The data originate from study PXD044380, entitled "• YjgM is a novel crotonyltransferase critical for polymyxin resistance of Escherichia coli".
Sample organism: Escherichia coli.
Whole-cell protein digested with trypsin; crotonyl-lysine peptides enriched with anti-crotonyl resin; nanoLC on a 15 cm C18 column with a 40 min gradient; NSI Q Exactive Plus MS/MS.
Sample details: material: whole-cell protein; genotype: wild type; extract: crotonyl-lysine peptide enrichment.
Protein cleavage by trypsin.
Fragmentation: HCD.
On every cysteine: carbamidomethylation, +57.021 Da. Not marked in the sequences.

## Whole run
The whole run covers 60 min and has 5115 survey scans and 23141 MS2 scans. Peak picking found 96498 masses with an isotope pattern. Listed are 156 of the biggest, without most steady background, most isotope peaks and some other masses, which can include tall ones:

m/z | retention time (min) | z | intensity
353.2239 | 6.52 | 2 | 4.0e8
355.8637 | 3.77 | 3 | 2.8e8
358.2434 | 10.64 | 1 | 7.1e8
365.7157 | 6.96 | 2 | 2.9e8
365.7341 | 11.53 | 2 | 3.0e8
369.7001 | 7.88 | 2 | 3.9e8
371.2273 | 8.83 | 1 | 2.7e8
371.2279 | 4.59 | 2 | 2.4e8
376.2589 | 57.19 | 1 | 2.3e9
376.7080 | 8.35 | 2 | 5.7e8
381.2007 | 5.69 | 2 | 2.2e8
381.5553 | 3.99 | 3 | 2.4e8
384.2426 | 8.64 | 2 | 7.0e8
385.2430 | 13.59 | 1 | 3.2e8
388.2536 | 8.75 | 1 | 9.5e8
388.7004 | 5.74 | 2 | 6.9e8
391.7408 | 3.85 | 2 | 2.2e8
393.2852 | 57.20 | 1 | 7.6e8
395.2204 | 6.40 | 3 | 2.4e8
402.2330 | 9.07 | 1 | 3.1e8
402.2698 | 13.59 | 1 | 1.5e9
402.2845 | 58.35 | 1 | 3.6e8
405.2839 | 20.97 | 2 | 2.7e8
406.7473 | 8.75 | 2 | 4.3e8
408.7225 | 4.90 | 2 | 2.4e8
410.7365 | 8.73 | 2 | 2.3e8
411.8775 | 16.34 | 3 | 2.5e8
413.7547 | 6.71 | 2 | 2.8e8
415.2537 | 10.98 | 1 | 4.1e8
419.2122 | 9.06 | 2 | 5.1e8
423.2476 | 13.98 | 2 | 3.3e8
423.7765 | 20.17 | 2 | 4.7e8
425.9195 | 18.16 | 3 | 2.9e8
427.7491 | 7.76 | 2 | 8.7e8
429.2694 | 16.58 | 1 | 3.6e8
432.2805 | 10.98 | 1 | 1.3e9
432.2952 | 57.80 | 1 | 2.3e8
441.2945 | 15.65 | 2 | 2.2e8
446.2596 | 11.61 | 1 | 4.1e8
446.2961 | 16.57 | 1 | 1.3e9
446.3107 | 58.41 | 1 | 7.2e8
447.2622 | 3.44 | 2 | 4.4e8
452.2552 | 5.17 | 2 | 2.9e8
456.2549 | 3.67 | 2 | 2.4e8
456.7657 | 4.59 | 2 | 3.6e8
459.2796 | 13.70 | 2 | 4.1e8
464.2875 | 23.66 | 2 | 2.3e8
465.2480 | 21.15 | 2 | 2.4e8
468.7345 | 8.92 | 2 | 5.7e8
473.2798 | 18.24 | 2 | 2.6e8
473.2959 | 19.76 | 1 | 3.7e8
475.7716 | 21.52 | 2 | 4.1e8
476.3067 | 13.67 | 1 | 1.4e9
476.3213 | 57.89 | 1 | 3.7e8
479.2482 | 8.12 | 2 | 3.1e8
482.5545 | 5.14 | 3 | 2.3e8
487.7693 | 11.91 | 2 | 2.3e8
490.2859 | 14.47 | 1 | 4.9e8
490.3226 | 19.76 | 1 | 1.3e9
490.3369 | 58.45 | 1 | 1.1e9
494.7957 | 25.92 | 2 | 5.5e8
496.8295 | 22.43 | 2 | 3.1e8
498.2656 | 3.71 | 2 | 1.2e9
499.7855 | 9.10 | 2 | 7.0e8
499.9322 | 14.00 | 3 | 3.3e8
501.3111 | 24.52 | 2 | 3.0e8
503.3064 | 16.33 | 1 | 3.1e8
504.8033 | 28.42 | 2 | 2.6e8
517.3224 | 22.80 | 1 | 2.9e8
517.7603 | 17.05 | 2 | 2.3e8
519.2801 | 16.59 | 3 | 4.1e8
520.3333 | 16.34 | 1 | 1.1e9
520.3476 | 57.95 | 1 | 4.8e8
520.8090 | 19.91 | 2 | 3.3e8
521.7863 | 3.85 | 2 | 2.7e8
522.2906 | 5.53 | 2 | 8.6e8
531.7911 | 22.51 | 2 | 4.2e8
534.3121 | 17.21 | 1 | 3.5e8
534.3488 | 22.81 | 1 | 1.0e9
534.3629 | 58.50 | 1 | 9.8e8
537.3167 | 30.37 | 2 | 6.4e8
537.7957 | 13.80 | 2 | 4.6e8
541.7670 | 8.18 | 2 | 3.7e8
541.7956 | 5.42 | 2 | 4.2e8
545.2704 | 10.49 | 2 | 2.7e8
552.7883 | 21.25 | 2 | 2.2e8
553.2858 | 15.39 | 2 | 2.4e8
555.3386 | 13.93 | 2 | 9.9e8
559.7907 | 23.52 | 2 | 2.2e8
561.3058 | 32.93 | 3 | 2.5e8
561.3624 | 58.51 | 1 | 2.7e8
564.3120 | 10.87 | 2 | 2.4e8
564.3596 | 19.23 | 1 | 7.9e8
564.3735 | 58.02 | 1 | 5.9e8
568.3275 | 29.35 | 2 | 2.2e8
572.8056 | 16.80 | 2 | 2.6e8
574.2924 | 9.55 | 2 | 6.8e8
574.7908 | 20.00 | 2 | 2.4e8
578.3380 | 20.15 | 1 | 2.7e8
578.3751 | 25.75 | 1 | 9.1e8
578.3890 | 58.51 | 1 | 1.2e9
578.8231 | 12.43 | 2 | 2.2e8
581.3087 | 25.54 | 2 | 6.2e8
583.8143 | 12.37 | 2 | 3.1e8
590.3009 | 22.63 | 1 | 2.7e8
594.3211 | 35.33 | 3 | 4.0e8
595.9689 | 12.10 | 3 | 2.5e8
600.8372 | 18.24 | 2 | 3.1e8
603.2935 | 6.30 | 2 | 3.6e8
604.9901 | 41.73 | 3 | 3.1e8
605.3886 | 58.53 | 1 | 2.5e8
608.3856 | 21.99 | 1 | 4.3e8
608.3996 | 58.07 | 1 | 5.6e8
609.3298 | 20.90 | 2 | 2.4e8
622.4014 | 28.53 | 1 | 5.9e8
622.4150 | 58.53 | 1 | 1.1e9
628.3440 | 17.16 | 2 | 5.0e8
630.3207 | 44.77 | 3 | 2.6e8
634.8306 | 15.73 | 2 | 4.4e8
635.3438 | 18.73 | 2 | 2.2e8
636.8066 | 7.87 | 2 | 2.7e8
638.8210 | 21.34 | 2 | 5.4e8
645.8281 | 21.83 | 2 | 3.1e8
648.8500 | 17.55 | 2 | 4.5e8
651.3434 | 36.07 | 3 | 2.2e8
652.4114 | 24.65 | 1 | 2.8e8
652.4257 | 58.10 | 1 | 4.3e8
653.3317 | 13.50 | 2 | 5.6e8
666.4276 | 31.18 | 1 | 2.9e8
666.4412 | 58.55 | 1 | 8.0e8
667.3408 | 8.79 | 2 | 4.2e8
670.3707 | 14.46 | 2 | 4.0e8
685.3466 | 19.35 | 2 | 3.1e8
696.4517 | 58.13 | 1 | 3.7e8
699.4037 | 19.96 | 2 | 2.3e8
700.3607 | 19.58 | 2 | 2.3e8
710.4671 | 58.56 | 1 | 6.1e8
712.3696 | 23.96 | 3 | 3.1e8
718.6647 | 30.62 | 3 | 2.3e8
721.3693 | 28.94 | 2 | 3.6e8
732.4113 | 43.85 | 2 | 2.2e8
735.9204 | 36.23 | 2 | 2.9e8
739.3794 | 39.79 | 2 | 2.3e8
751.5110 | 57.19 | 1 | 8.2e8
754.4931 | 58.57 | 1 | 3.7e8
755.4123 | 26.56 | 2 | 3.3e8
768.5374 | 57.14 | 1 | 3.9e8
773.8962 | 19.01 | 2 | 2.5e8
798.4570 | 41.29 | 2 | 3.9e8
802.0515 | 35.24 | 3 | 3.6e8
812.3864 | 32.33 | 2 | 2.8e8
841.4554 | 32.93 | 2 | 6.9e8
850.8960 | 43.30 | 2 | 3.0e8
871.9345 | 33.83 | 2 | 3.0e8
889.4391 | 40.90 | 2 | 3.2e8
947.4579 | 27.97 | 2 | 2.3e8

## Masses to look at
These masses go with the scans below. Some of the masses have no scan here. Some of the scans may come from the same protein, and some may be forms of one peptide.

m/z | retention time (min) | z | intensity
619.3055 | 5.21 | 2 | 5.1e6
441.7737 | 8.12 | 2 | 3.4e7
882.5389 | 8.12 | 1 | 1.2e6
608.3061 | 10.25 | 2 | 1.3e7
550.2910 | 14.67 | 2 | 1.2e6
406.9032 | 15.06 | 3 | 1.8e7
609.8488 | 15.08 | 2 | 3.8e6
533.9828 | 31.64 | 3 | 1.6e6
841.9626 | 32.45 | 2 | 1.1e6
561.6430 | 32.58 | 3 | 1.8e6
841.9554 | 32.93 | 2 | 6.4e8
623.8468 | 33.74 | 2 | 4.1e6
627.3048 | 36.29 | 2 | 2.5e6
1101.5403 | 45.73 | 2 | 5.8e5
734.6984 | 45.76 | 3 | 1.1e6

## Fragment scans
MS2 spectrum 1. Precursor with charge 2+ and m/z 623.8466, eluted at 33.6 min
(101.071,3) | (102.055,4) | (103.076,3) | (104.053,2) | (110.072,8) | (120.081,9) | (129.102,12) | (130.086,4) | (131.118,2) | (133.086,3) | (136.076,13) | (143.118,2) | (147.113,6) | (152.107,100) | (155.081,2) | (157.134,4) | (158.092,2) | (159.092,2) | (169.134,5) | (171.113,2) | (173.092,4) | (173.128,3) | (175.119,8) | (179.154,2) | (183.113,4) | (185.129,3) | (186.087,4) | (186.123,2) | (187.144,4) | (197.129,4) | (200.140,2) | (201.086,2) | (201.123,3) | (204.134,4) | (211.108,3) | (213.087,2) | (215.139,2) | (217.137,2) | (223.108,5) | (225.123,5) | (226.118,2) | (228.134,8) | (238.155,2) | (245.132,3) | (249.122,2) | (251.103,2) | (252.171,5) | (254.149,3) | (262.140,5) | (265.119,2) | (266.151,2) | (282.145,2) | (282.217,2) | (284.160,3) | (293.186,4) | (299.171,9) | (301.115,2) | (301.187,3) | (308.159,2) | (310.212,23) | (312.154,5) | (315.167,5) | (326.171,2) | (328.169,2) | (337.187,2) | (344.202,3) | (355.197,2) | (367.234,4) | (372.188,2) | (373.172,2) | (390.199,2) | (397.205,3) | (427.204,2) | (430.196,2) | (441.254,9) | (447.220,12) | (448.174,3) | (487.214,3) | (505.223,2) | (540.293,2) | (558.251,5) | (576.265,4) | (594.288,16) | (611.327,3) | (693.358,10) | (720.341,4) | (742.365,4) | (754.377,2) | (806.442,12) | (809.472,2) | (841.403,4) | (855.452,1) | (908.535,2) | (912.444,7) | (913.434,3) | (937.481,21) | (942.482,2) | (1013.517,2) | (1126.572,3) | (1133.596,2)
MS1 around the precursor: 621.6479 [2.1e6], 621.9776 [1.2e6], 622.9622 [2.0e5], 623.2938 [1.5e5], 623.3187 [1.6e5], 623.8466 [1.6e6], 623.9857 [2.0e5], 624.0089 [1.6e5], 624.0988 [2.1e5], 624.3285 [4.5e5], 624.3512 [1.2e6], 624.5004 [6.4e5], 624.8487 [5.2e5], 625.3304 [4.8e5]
Possible sequences:
#1 LK(cr)MLVFGQDK - firm
Protein: ATP-dependent Clp protease ATP-binding subunit ClpA (clpA, P0ABI1)
What each peak is: 310.212: b2, 937.481: y8, 594.288: y5, 129.102: y1-H2O, 447.220: y4, 806.442: y7, 693.358: y6, 120.081: Imm-F, 441.254: b3, 147.113: y1, 262.140: y2, 293.186: b2-NH3, 130.086: y1-NH3, 101.071: Imm-Q, 344.202: int(MLV), 104.053: Imm-M, 390.199: y3, 373.172: y3-NH3, 1133.596: y9, 372.188: y3-H2O, 282.217: a2, 430.196: y4-NH3, 301.115: int(GQD)

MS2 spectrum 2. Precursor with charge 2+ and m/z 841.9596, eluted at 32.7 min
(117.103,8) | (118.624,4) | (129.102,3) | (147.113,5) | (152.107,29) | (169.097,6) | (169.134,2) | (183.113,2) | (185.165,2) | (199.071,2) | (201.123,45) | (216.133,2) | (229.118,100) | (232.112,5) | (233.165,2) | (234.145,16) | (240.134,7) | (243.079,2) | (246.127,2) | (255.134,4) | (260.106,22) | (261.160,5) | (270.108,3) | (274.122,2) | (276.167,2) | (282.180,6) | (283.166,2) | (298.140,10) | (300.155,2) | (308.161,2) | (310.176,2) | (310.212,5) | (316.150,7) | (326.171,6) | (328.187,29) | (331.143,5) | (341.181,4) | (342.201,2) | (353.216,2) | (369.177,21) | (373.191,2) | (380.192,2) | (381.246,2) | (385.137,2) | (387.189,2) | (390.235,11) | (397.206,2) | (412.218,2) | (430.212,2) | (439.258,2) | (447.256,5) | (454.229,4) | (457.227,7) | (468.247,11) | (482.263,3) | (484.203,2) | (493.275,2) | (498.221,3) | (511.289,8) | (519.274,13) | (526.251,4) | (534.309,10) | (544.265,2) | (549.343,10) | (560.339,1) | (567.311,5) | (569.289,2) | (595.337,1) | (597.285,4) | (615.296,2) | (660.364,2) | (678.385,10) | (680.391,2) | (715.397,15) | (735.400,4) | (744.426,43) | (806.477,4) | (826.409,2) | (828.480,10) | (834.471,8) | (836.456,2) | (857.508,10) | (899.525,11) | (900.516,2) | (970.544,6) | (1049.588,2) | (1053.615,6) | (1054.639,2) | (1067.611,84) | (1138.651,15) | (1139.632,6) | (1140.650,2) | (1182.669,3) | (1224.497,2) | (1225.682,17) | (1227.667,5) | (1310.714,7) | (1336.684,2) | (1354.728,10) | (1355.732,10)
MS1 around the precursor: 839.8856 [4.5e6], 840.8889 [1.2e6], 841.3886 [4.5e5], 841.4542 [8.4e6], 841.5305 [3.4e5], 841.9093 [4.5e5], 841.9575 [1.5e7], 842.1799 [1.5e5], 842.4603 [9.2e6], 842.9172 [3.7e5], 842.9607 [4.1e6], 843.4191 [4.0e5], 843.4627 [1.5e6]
Possible sequences:
#1 VCLGAEK(cr)IPSINVSK - firm
Protein: Pyruvate kinase II (pykA, P21599)
What each peak is: 744.426: y7, 260.106: b2, 234.145: y2, 857.508: y8, 1310.714: y12, 1053.615: y9, 232.112: a2, 447.256: y4, 147.113: y1, 129.102: y1-H2O, 1182.669: y10, 826.409: b7, 373.191: b3, 430.212: b4, 216.133: y2-H2O, 560.339: y5

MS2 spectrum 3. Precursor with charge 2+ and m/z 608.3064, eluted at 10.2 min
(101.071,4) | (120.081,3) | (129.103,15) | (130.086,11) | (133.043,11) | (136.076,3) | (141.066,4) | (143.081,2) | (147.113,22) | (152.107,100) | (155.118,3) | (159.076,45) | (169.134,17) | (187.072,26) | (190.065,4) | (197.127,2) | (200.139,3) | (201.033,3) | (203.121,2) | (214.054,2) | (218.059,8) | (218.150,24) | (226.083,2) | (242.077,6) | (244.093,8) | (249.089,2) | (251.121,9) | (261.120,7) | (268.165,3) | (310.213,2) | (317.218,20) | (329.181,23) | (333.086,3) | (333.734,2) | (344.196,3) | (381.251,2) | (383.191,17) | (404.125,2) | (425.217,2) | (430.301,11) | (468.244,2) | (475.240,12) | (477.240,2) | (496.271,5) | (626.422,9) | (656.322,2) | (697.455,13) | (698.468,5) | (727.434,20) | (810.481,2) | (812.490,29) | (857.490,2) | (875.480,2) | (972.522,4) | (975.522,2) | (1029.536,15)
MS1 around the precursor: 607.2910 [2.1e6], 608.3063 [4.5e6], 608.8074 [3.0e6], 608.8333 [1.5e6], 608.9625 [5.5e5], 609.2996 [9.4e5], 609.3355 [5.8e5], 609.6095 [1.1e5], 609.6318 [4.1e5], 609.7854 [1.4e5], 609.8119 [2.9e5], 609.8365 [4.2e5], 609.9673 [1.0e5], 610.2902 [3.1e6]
Possible sequences:
#1 DAGCDAK(cr)IVAK - firm
Protein: Pyruvate kinase II (pykA, P21599)
What each peak is: 159.076: a2, 812.490: y7, 187.072: b2, 218.150: y2, 147.113: y1, 317.218: y3, 383.191: int(DAK(cr)), 1029.536: y9, 129.103: y1-H2O, 697.455: y6, 430.301: y4, 133.043: Imm-C(cam), 130.086: y1-NH3, 626.422: y5, 218.059: int(GC), 244.093: b3, 972.522: y8, 190.065: int(GC-CO), 268.165: int(AK(cr)), 200.139: y2-H2O, 333.086: int(GCD), 381.251: int(AK(cr)I), 404.125: b4, 310.213: int(K(cr)I), 226.083: b3-H2O

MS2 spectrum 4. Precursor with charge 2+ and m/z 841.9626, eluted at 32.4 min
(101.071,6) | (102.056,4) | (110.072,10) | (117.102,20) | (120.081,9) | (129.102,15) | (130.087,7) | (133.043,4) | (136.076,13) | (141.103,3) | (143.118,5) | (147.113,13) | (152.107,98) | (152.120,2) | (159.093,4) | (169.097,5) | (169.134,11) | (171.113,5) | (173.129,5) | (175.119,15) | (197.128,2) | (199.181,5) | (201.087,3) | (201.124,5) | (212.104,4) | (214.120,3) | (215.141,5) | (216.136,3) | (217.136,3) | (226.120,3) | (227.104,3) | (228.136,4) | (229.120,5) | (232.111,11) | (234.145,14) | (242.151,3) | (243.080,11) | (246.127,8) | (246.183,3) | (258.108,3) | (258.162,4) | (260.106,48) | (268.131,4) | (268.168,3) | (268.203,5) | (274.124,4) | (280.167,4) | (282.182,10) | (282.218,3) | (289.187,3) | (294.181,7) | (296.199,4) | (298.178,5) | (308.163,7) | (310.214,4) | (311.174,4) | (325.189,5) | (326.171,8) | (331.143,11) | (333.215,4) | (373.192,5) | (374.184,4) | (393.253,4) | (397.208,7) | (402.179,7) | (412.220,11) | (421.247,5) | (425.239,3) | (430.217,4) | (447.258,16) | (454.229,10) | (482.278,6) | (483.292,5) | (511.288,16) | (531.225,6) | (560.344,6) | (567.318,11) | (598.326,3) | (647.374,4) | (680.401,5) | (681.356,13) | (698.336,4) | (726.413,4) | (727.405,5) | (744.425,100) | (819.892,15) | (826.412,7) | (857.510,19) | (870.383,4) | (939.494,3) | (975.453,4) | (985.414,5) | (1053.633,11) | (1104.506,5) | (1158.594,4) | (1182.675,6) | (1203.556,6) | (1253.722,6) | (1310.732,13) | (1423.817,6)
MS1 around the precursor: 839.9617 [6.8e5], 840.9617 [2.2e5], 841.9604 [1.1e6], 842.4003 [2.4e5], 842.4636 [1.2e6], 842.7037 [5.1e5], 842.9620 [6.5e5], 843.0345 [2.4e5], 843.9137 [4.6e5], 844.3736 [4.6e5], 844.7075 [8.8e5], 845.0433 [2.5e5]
Same precursor as scan 2 and at about the same time. Recurring here: that scan's y2, y4, y5, y7, y8, y9, y10 and y12.
Possible sequences:
#1 VCLGAEK(cr)IPSINVSK - firm
Protein: Pyruvate kinase II (pykA, P21599)
What each peak is: 744.425: y7, 260.106: b2, 857.510: y8, 447.258: y4, 511.288: int(PSINV), 129.102: y1-H2O, 234.145: y2, 1310.732: y12, 147.113: y1, 331.143: int(CLG), 1053.633: y9, 412.220: int(PSIN), 232.111: a2, 454.229: int(GAEK(cr)), 826.412: b7, 130.087: y1-NH3, 397.208: int(AEK(cr)), 402.179: int(CLGA), 1182.675: y10, 1423.817: y13, 560.344: y5, 1253.722: y11, 727.405: y7-NH3, 298.178: int(IPS), 373.192: b3, 102.056: Imm-E, 280.167: int(IPS-H2O), 647.374: y6, 333.215: y3, 133.043: Imm-C(cam), 430.217: b4, 726.413: y7-H2O, 242.151: int(LGA), 216.136: y2-H2O, 258.108: int(GAE), 939.494: b8

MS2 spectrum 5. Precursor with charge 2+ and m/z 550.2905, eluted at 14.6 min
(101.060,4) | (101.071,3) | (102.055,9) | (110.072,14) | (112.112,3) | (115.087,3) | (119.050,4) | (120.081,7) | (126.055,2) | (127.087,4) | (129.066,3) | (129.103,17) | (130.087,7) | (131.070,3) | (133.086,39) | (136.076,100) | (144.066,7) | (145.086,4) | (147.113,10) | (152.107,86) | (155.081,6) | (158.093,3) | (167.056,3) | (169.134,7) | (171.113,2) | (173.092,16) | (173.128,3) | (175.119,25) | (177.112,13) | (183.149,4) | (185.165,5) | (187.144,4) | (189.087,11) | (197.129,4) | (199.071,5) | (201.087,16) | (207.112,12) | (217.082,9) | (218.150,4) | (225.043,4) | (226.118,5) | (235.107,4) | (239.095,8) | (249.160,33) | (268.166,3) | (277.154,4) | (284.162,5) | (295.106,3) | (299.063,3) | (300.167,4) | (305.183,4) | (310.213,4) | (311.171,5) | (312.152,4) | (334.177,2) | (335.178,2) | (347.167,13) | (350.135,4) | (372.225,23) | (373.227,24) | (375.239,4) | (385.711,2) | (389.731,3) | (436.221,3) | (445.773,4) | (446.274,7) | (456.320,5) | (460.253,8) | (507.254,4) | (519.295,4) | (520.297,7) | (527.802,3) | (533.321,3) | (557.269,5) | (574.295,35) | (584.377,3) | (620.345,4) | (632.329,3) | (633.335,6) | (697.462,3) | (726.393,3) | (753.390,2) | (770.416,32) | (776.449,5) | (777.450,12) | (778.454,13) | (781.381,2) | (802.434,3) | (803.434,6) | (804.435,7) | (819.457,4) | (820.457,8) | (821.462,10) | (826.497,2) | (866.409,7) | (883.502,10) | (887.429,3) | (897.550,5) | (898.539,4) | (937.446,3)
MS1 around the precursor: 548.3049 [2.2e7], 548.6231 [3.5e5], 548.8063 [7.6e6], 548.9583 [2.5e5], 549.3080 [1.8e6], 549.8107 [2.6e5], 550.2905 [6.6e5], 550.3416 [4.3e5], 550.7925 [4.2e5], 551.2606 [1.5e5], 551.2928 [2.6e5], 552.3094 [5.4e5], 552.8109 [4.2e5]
Possible sequences:
#1 DTLK(cr)NLGDR - firm
Protein: ATP-dependent Clp protease ATP-binding subunit ClpA (clpA, P0ABI1)
What each peak is: 574.295: y5, 770.416: y6, 175.119: y1, 347.167: y3, 189.087: a2, 883.502: y7, 217.082: b2, 460.253: y4, 557.269: y5-NH3, 199.071: b2-H2O, 312.152: b3-H2O, 158.093: y1-NH3, 753.390: y6-NH3, 385.711: y6++

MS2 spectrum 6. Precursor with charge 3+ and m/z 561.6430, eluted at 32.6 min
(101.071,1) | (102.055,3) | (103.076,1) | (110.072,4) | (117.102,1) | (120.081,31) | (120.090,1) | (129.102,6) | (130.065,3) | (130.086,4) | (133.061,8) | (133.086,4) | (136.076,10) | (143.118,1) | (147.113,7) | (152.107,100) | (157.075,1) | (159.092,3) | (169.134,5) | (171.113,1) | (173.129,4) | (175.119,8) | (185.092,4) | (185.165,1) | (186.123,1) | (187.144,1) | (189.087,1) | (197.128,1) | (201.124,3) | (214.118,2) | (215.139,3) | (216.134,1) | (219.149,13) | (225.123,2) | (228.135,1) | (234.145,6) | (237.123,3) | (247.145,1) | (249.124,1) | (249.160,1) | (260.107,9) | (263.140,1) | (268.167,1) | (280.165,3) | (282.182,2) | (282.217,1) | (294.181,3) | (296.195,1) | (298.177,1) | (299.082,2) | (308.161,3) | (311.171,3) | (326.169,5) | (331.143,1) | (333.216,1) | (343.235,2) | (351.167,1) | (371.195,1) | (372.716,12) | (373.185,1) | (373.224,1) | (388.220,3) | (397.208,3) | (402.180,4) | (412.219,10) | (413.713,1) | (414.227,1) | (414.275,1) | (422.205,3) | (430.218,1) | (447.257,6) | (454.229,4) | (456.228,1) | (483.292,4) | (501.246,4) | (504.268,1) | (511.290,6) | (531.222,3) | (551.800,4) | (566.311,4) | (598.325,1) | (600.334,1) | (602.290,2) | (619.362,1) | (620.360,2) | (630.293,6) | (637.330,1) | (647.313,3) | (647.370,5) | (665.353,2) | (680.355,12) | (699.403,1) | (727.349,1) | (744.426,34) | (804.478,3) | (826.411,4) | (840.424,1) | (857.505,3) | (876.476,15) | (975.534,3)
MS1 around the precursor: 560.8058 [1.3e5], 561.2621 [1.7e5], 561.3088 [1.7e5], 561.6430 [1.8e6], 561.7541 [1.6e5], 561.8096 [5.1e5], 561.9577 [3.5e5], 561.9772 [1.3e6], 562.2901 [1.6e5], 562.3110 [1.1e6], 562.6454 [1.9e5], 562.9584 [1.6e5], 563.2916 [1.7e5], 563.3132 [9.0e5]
The same neutral mass as scan 2, in a different charge state and at about the same time. The peaks in common include that scan's b3, b4, b7, y1, y2, y4, y7 and y8.
Possible sequences:
#1 VCLGAEK(cr)IPSINVSK - firm
Protein: Pyruvate kinase II (pykA, P21599)
What each peak is: 744.426: y7, 372.716: y7++, 412.219: int(PSIN), 260.107: b2, 147.113: y1, 129.102: y1-H2O, 630.293: b6, 447.257: y4, 511.290: int(PSINV), 234.145: y2, 647.370: y6, 501.246: b5, 130.086: y1-NH3, 454.229: int(GAEK(cr)), 826.411: b7, 402.180: int(CLGA), 397.208: int(AEK(cr)), 102.055: Imm-E, 280.165: int(IPS-H2O), 857.505: y8, 331.143: int(CLG), 413.713: b7++, 373.185: b3, 371.195: int(LGAE), 216.134: y2-H2O, 430.218: b4, 333.216: y3, 298.177: int(IPS)

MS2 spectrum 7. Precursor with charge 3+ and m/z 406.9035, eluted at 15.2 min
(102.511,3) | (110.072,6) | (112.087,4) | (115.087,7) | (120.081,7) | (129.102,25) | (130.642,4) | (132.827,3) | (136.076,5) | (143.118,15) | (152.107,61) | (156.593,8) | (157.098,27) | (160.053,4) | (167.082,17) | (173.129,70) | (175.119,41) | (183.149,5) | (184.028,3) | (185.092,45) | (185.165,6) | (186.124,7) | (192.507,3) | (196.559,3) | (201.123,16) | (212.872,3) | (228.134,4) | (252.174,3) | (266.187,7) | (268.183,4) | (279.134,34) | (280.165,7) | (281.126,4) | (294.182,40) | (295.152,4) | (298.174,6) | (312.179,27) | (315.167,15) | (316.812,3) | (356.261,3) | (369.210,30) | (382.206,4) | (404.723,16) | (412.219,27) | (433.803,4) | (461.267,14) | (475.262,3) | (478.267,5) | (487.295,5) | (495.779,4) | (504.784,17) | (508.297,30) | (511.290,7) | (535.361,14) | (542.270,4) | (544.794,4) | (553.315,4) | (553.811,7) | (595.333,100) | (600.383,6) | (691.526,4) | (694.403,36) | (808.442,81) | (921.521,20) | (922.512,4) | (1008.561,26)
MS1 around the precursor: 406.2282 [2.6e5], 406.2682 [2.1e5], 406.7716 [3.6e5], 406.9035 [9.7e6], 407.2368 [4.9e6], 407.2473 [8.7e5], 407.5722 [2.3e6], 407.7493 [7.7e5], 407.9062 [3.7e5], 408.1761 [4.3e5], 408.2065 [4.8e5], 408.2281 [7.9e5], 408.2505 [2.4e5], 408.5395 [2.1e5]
Possible sequences:
#1 IPSINVSK(cr)HR - firm
Protein: Pyruvate kinase II (pykA, P21599)
What each peak is: 595.333: y4, 808.442: y6, 173.129: int(SI-CO), 185.092: int(PS), 175.119: y1, 694.403: y5, 508.297: y3, 369.210: y9+++, 412.219: int(PSIN), 157.098: int(PS-CO), 312.179: y2, 1008.561: y8, 921.521: y7, 504.784: y8++, 167.082: int(PS-H2O), 201.123: int(SI), 404.723: y6++, 315.167: int(SIN), 461.267: y7++, 156.593: y2++, 511.290: int(PSINV), 280.165: b3-H2O, 298.174: b3, 110.072: Imm-H, 183.149: a2, 228.134: int(IN), 553.315: y9++, 112.087: Imm-R-NH3, 544.794: y9-NH3++, 295.152: y2-NH3, 495.779: y8-H2O++

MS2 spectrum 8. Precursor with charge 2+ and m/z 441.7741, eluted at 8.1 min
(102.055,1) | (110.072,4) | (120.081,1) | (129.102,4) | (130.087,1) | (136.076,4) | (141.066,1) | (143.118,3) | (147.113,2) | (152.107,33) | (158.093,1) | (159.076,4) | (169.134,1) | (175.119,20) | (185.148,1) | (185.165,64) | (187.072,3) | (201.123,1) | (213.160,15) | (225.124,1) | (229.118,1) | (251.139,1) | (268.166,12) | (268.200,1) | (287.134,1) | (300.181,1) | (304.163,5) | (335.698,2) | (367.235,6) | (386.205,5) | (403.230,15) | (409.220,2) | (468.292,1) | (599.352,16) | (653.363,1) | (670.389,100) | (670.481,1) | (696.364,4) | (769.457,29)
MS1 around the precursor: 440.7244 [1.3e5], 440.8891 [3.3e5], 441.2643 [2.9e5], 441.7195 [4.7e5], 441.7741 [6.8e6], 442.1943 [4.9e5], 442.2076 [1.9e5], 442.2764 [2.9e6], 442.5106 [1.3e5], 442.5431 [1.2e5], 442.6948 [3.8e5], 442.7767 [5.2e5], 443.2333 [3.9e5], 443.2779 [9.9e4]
Possible sequences:
#1 IVAK(cr)VER - firm
Protein: Pyruvate kinase II (pykA, P21599)
What each peak is: 670.389: y5, 185.165: a2, 769.457: y6, 175.119: y1, 599.352: y4, 213.160: b2, 403.230: y3, 268.166: int(AK(cr)), 367.235: int(VAK(cr)), 386.205: y3-NH3, 304.163: y2, 335.698: y5++, 229.118: int(VE), 201.123: int(VE-CO), 287.134: y2-NH3, 653.363: y5-NH3, 300.181: y4++, 102.055: Imm-E, 158.093: y1-NH3

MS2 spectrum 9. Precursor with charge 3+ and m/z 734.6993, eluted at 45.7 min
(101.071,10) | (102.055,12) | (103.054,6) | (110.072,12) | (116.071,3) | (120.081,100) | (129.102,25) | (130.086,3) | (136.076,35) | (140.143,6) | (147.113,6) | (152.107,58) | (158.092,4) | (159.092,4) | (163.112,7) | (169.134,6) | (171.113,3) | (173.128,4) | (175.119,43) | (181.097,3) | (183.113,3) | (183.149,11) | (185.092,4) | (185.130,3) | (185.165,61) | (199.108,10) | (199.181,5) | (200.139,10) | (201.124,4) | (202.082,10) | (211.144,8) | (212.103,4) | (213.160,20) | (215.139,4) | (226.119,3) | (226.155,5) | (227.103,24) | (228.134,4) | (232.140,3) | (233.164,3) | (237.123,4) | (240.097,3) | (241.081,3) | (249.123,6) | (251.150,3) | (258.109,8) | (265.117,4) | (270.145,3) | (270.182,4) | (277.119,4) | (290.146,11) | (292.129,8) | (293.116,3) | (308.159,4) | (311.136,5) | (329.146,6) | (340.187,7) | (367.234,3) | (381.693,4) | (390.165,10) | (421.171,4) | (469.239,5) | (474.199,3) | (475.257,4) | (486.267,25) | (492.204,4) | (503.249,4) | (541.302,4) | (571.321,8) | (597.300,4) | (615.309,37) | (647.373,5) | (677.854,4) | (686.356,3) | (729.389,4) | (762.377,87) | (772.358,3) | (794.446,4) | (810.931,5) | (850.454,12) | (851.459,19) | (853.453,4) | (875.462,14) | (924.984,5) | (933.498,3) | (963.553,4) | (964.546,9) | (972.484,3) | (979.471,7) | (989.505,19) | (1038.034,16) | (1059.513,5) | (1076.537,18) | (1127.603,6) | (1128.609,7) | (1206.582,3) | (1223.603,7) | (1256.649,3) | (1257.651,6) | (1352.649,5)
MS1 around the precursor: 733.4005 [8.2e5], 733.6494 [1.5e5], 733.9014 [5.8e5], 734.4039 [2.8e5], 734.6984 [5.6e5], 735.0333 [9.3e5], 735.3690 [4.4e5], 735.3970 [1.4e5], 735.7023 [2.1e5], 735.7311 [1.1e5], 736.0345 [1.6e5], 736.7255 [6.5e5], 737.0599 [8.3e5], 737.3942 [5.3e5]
Possible sequences:
#1 VIGSTTYQEFSNIFEK(cr)DR - good
Protein: ATP-dependent Clp protease ATP-binding subunit ClpA (clpA, P0ABI1)
What each peak is: 120.081: Imm-F, 762.377: y5, 185.165: a2, 175.119: y1, 615.309: y4, 136.076: Imm-Y, 486.267: y3, 213.160: b2, 989.505: y7, 1076.537: y8, 875.462: y6, 102.055: Imm-E, 290.146: y2, 200.139: int(NI-CO), 101.071: Imm-Q, 202.082: int(SN), 258.109: int(QE), 292.129: int(YQ), 1223.603: y9, 979.471: b9, 249.123: int(EF-CO), 1352.649: y10, 1059.513: y8-NH3, 469.239: y3-NH3, 158.092: y1-NH3, 597.300: y4-H2O, 270.182: b3, 237.123: int(TY-CO), 308.159: y4++, 541.302: b6-H2O, 381.693: y5++, 277.119: int(EF), 228.134: int(NI), 421.171: int(YQE), 265.117: int(TY), 171.113: int(IG), 972.484: y7-NH3, 240.097: int(QE-H2O), 1206.582: y9-NH3

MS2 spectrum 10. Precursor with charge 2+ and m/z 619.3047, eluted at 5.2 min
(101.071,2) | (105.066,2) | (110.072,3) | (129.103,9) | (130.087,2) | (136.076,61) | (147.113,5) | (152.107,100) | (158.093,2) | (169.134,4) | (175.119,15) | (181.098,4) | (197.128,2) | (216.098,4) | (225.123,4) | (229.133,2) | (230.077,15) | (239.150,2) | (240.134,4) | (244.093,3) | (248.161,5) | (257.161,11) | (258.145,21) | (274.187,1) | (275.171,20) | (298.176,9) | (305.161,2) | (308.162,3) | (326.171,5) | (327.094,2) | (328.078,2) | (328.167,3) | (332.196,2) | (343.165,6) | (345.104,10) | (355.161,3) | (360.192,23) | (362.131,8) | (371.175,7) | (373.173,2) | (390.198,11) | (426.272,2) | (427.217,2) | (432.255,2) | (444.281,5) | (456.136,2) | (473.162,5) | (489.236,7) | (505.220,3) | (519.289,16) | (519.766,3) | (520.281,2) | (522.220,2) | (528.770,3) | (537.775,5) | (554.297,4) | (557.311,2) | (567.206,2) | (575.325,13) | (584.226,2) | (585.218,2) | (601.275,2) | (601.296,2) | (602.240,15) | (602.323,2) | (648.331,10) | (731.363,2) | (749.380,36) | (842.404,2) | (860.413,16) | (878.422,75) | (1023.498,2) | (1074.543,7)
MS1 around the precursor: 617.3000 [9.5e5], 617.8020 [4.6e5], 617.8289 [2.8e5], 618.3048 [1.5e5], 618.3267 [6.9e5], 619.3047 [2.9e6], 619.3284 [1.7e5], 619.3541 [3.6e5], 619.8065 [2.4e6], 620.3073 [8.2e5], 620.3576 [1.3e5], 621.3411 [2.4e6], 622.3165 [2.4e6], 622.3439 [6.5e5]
Possible sequences:
#1 YK(cr)ETESSAVR - firm
Protein: UvrABC system protein A (uvrA, Q8X5U9)
What each peak is: 878.422: y8, 136.076: Imm-Y, 749.380: y7, 360.192: b2, 258.145: int(SAV), 860.413: y8-H2O, 519.289: y5, 175.119: y1, 257.161: y2-NH3, 648.331: y6, 298.176: int(K(cr)E-CO), 489.236: b3, 1074.543: y9, 343.165: b2-NH3, 326.171: int(K(cr)E), 537.775: y9++, 240.134: int(SAV-H2O), 308.162: int(K(cr)E-H2O), 528.770: y9-H2O++, 432.255: y4, 427.217: int(K(cr)ET), 332.196: a2, 731.363: y7-H2O, 158.093: y1-NH3, 274.187: y2

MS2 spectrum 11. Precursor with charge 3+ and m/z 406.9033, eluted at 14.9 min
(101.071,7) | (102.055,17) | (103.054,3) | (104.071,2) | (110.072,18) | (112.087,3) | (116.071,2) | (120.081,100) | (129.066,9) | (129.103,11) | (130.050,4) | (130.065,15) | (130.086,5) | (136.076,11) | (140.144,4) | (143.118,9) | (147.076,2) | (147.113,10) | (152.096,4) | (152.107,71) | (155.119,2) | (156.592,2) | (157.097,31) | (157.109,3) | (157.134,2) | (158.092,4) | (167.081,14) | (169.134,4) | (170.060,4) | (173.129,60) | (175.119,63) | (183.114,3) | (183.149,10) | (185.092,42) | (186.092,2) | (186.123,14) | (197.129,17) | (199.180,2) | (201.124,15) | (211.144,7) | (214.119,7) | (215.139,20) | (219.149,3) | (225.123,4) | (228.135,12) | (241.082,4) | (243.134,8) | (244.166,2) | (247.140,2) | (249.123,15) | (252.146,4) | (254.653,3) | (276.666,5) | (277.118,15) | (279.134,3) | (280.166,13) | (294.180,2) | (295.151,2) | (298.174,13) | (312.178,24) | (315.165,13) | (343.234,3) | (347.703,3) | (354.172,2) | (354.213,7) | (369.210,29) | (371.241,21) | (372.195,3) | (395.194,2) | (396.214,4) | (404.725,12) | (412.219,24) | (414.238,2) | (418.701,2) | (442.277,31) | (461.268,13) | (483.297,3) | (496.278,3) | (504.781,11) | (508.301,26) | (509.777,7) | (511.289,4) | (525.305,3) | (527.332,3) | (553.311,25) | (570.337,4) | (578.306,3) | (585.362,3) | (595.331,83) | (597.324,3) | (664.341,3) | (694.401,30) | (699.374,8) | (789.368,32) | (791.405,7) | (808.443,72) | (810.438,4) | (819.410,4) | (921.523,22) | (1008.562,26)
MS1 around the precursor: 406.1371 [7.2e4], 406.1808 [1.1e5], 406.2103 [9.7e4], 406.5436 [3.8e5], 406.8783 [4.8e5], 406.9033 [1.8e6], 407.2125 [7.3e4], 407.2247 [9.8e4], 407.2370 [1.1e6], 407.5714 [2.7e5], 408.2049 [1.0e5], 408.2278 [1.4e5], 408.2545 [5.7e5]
Same precursor as scan 7 and at about the same time. Recurring here: that scan's y6, y6++, y7, y7++, y8, y8++, y9++ and y9+++.
Possible sequences:
#1 IPSINVSK(cr)HR - firm
Protein: Pyruvate kinase II (pykA, P21599)
What each peak is: 595.331: y4, 808.443: y6, 175.119: y1, 694.401: y5, 369.210: y9+++, 1008.562: y8, 508.301: y3, 553.311: y9++, 412.219: int(PSIN), 312.178: y2, 921.523: y7, 110.072: Imm-H, 315.165: int(SIN), 461.268: y7++, 280.166: b3-H2O, 298.174: b3, 404.725: y6++, 504.781: y8++, 183.149: a2, 211.144: b2, 511.289: int(PSINV), 158.092: y1-NH3, 396.214: y6-NH3++, 254.653: y3++, 347.703: y5++, 578.306: y4-NH3, 157.109: y1-H2O, 112.087: Imm-R-NH3, 525.305: b5, 295.151: y2-NH3, 156.592: y2++, 414.238: int(SINV)

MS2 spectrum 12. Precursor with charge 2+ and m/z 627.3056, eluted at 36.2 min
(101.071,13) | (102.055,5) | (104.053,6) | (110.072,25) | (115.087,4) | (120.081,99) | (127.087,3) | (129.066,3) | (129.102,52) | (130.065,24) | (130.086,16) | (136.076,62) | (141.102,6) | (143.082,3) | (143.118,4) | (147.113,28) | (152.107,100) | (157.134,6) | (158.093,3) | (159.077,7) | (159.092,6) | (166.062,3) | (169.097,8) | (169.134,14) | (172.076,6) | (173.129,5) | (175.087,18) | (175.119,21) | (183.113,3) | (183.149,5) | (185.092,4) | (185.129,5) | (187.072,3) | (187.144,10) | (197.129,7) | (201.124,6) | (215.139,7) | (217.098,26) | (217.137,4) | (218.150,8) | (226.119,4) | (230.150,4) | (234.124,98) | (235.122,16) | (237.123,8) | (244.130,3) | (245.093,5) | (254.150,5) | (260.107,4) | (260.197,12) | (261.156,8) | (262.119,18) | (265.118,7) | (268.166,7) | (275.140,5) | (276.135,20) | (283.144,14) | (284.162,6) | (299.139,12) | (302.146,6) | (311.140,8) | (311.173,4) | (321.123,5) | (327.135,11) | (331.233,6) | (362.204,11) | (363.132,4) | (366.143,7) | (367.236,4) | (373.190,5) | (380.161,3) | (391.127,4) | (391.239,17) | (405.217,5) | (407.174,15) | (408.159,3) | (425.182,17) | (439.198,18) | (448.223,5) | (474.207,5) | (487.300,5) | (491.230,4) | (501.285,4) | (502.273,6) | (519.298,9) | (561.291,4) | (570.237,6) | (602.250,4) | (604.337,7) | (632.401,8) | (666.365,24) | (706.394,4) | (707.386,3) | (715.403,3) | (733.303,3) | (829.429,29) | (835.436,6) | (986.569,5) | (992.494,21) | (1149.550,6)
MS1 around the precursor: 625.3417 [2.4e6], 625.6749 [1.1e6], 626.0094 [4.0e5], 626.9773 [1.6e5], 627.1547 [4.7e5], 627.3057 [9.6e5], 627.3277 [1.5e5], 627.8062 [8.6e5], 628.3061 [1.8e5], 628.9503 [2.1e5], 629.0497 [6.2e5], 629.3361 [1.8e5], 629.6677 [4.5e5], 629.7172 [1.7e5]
Possible sequences:
#1 NFYYFQMLK - firm
Protein: UvrABC system protein A (uvrA, Q8X5U9)
What each peak is: 120.081: Imm-F, 234.124: a2, 136.076: Imm-Y, 129.102: y1-H2O, 829.429: y6, 147.113: y1, 666.365: y5, 992.494: y7, 276.135: int(FQ), 439.198: int(YFQ), 262.119: b2, 391.239: y3, 425.182: b3, 130.086: y1-NH3, 407.174: b3-H2O, 283.144: int(FY-CO), 101.071: Imm-Q, 260.197: y2, 299.139: int(YY-CO), 327.135: int(YY), 519.298: y4, 311.140: int(FY), 104.053: Imm-M, 502.273: y4-NH3, 570.237: b4-H2O, 245.093: b2-NH3, 373.190: int(QML), 501.285: y4-H2O, 260.107: int(QM), 408.159: b3-NH3

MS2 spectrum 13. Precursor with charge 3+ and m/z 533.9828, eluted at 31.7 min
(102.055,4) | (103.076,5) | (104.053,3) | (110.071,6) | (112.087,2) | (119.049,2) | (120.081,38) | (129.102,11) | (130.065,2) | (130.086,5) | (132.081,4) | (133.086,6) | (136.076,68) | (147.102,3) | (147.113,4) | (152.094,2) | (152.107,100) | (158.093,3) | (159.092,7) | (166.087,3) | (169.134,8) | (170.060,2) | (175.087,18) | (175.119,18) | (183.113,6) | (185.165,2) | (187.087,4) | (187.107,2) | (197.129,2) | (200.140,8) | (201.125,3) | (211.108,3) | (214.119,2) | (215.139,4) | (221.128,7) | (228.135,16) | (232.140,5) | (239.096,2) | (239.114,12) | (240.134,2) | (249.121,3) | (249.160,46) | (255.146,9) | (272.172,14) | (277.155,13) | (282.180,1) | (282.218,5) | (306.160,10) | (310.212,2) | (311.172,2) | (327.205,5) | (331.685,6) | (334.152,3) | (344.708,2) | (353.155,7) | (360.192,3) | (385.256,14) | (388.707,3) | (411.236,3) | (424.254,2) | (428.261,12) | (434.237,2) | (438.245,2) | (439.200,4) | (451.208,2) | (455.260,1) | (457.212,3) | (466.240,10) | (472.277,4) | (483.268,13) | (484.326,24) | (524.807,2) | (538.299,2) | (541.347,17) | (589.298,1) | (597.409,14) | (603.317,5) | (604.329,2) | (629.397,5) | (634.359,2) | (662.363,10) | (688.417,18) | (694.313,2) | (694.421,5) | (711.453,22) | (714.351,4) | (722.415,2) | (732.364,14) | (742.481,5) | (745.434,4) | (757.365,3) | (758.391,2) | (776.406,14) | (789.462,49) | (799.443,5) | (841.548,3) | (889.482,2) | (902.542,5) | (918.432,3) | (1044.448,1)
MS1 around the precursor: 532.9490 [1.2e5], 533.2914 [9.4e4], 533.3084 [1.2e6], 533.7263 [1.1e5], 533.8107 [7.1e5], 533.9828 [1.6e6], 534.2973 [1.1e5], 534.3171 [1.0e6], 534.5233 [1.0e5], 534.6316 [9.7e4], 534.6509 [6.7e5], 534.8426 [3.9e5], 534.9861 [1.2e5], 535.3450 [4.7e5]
Possible sequences:
#1 THNLK(cr)NINLVIPR - firm
Protein: UvrABC system protein A (uvrA, Q8X5U9)
What each peak is: 484.326: y4, 711.453: y6, 175.119: y1, 385.256: y3, 597.409: y5, 776.406: b6, 272.172: y2, 239.114: b2, 466.240: b4, 662.363: b5, 255.146: y2-NH3, 353.155: b3, 110.071: Imm-H, 331.685: b5++, 327.205: int(NLV), 694.421: y6-NH3, 158.093: y1-NH3, 388.707: b6++, 310.212: int(VIP), 112.087: Imm-R-NH3, 424.254: int(NLK(cr)), 538.299: int(NLK(cr)N), 758.391: b6-H2O, 438.245: a4, 889.482: b7, 455.260: int(NINL)

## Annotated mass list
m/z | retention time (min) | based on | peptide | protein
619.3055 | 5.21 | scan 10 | YK(cr)ETESSAVR | uvrA
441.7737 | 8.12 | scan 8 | IVAK(cr)VER | pykA
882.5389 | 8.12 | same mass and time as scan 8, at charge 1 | IVAK(cr)VER | pykA
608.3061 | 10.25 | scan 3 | DAGCDAK(cr)IVAK | pykA
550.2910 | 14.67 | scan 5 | DTLK(cr)NLGDR | clpA
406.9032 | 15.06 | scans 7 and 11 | IPSINVSK(cr)HR | pykA
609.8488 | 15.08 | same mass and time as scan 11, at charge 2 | IPSINVSK(cr)HR | pykA
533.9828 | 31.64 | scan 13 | THNLK(cr)NINLVIPR | uvrA
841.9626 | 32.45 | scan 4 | VCLGAEK(cr)IPSINVSK | pykA
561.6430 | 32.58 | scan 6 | VCLGAEK(cr)IPSINVSK | pykA
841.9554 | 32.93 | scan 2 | VCLGAEK(cr)IPSINVSK | pykA
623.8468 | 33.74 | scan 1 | LK(cr)MLVFGQDK | clpA
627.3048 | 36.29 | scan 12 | NFYYFQMLK | uvrA
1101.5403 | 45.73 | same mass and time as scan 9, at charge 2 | VIGSTTYQEFSNIFEK(cr)DR | clpA
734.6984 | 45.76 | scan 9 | VIGSTTYQEFSNIFEK(cr)DR | clpA

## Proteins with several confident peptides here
- Scans 1, 5 and 9: 3 peptides of ATP-dependent Clp protease ATP-binding subunit ClpA (clpA, P0ABI1). These scans cover residues 318-335 and 447-465 of its 758 residues.
- Scans 2, 3, 4, 6, 7, 8 and 11: 4 peptides of Pyruvate kinase II (pykA, P21599). These scans cover residues 213-226 and 337-353 of its 480 residues.
- Scans 10, 12 and 13: 3 peptides of UvrABC system protein A (uvrA, Q8X5U9). These scans cover residues 11-23, 314-322 and 385-394 of its 940 residues.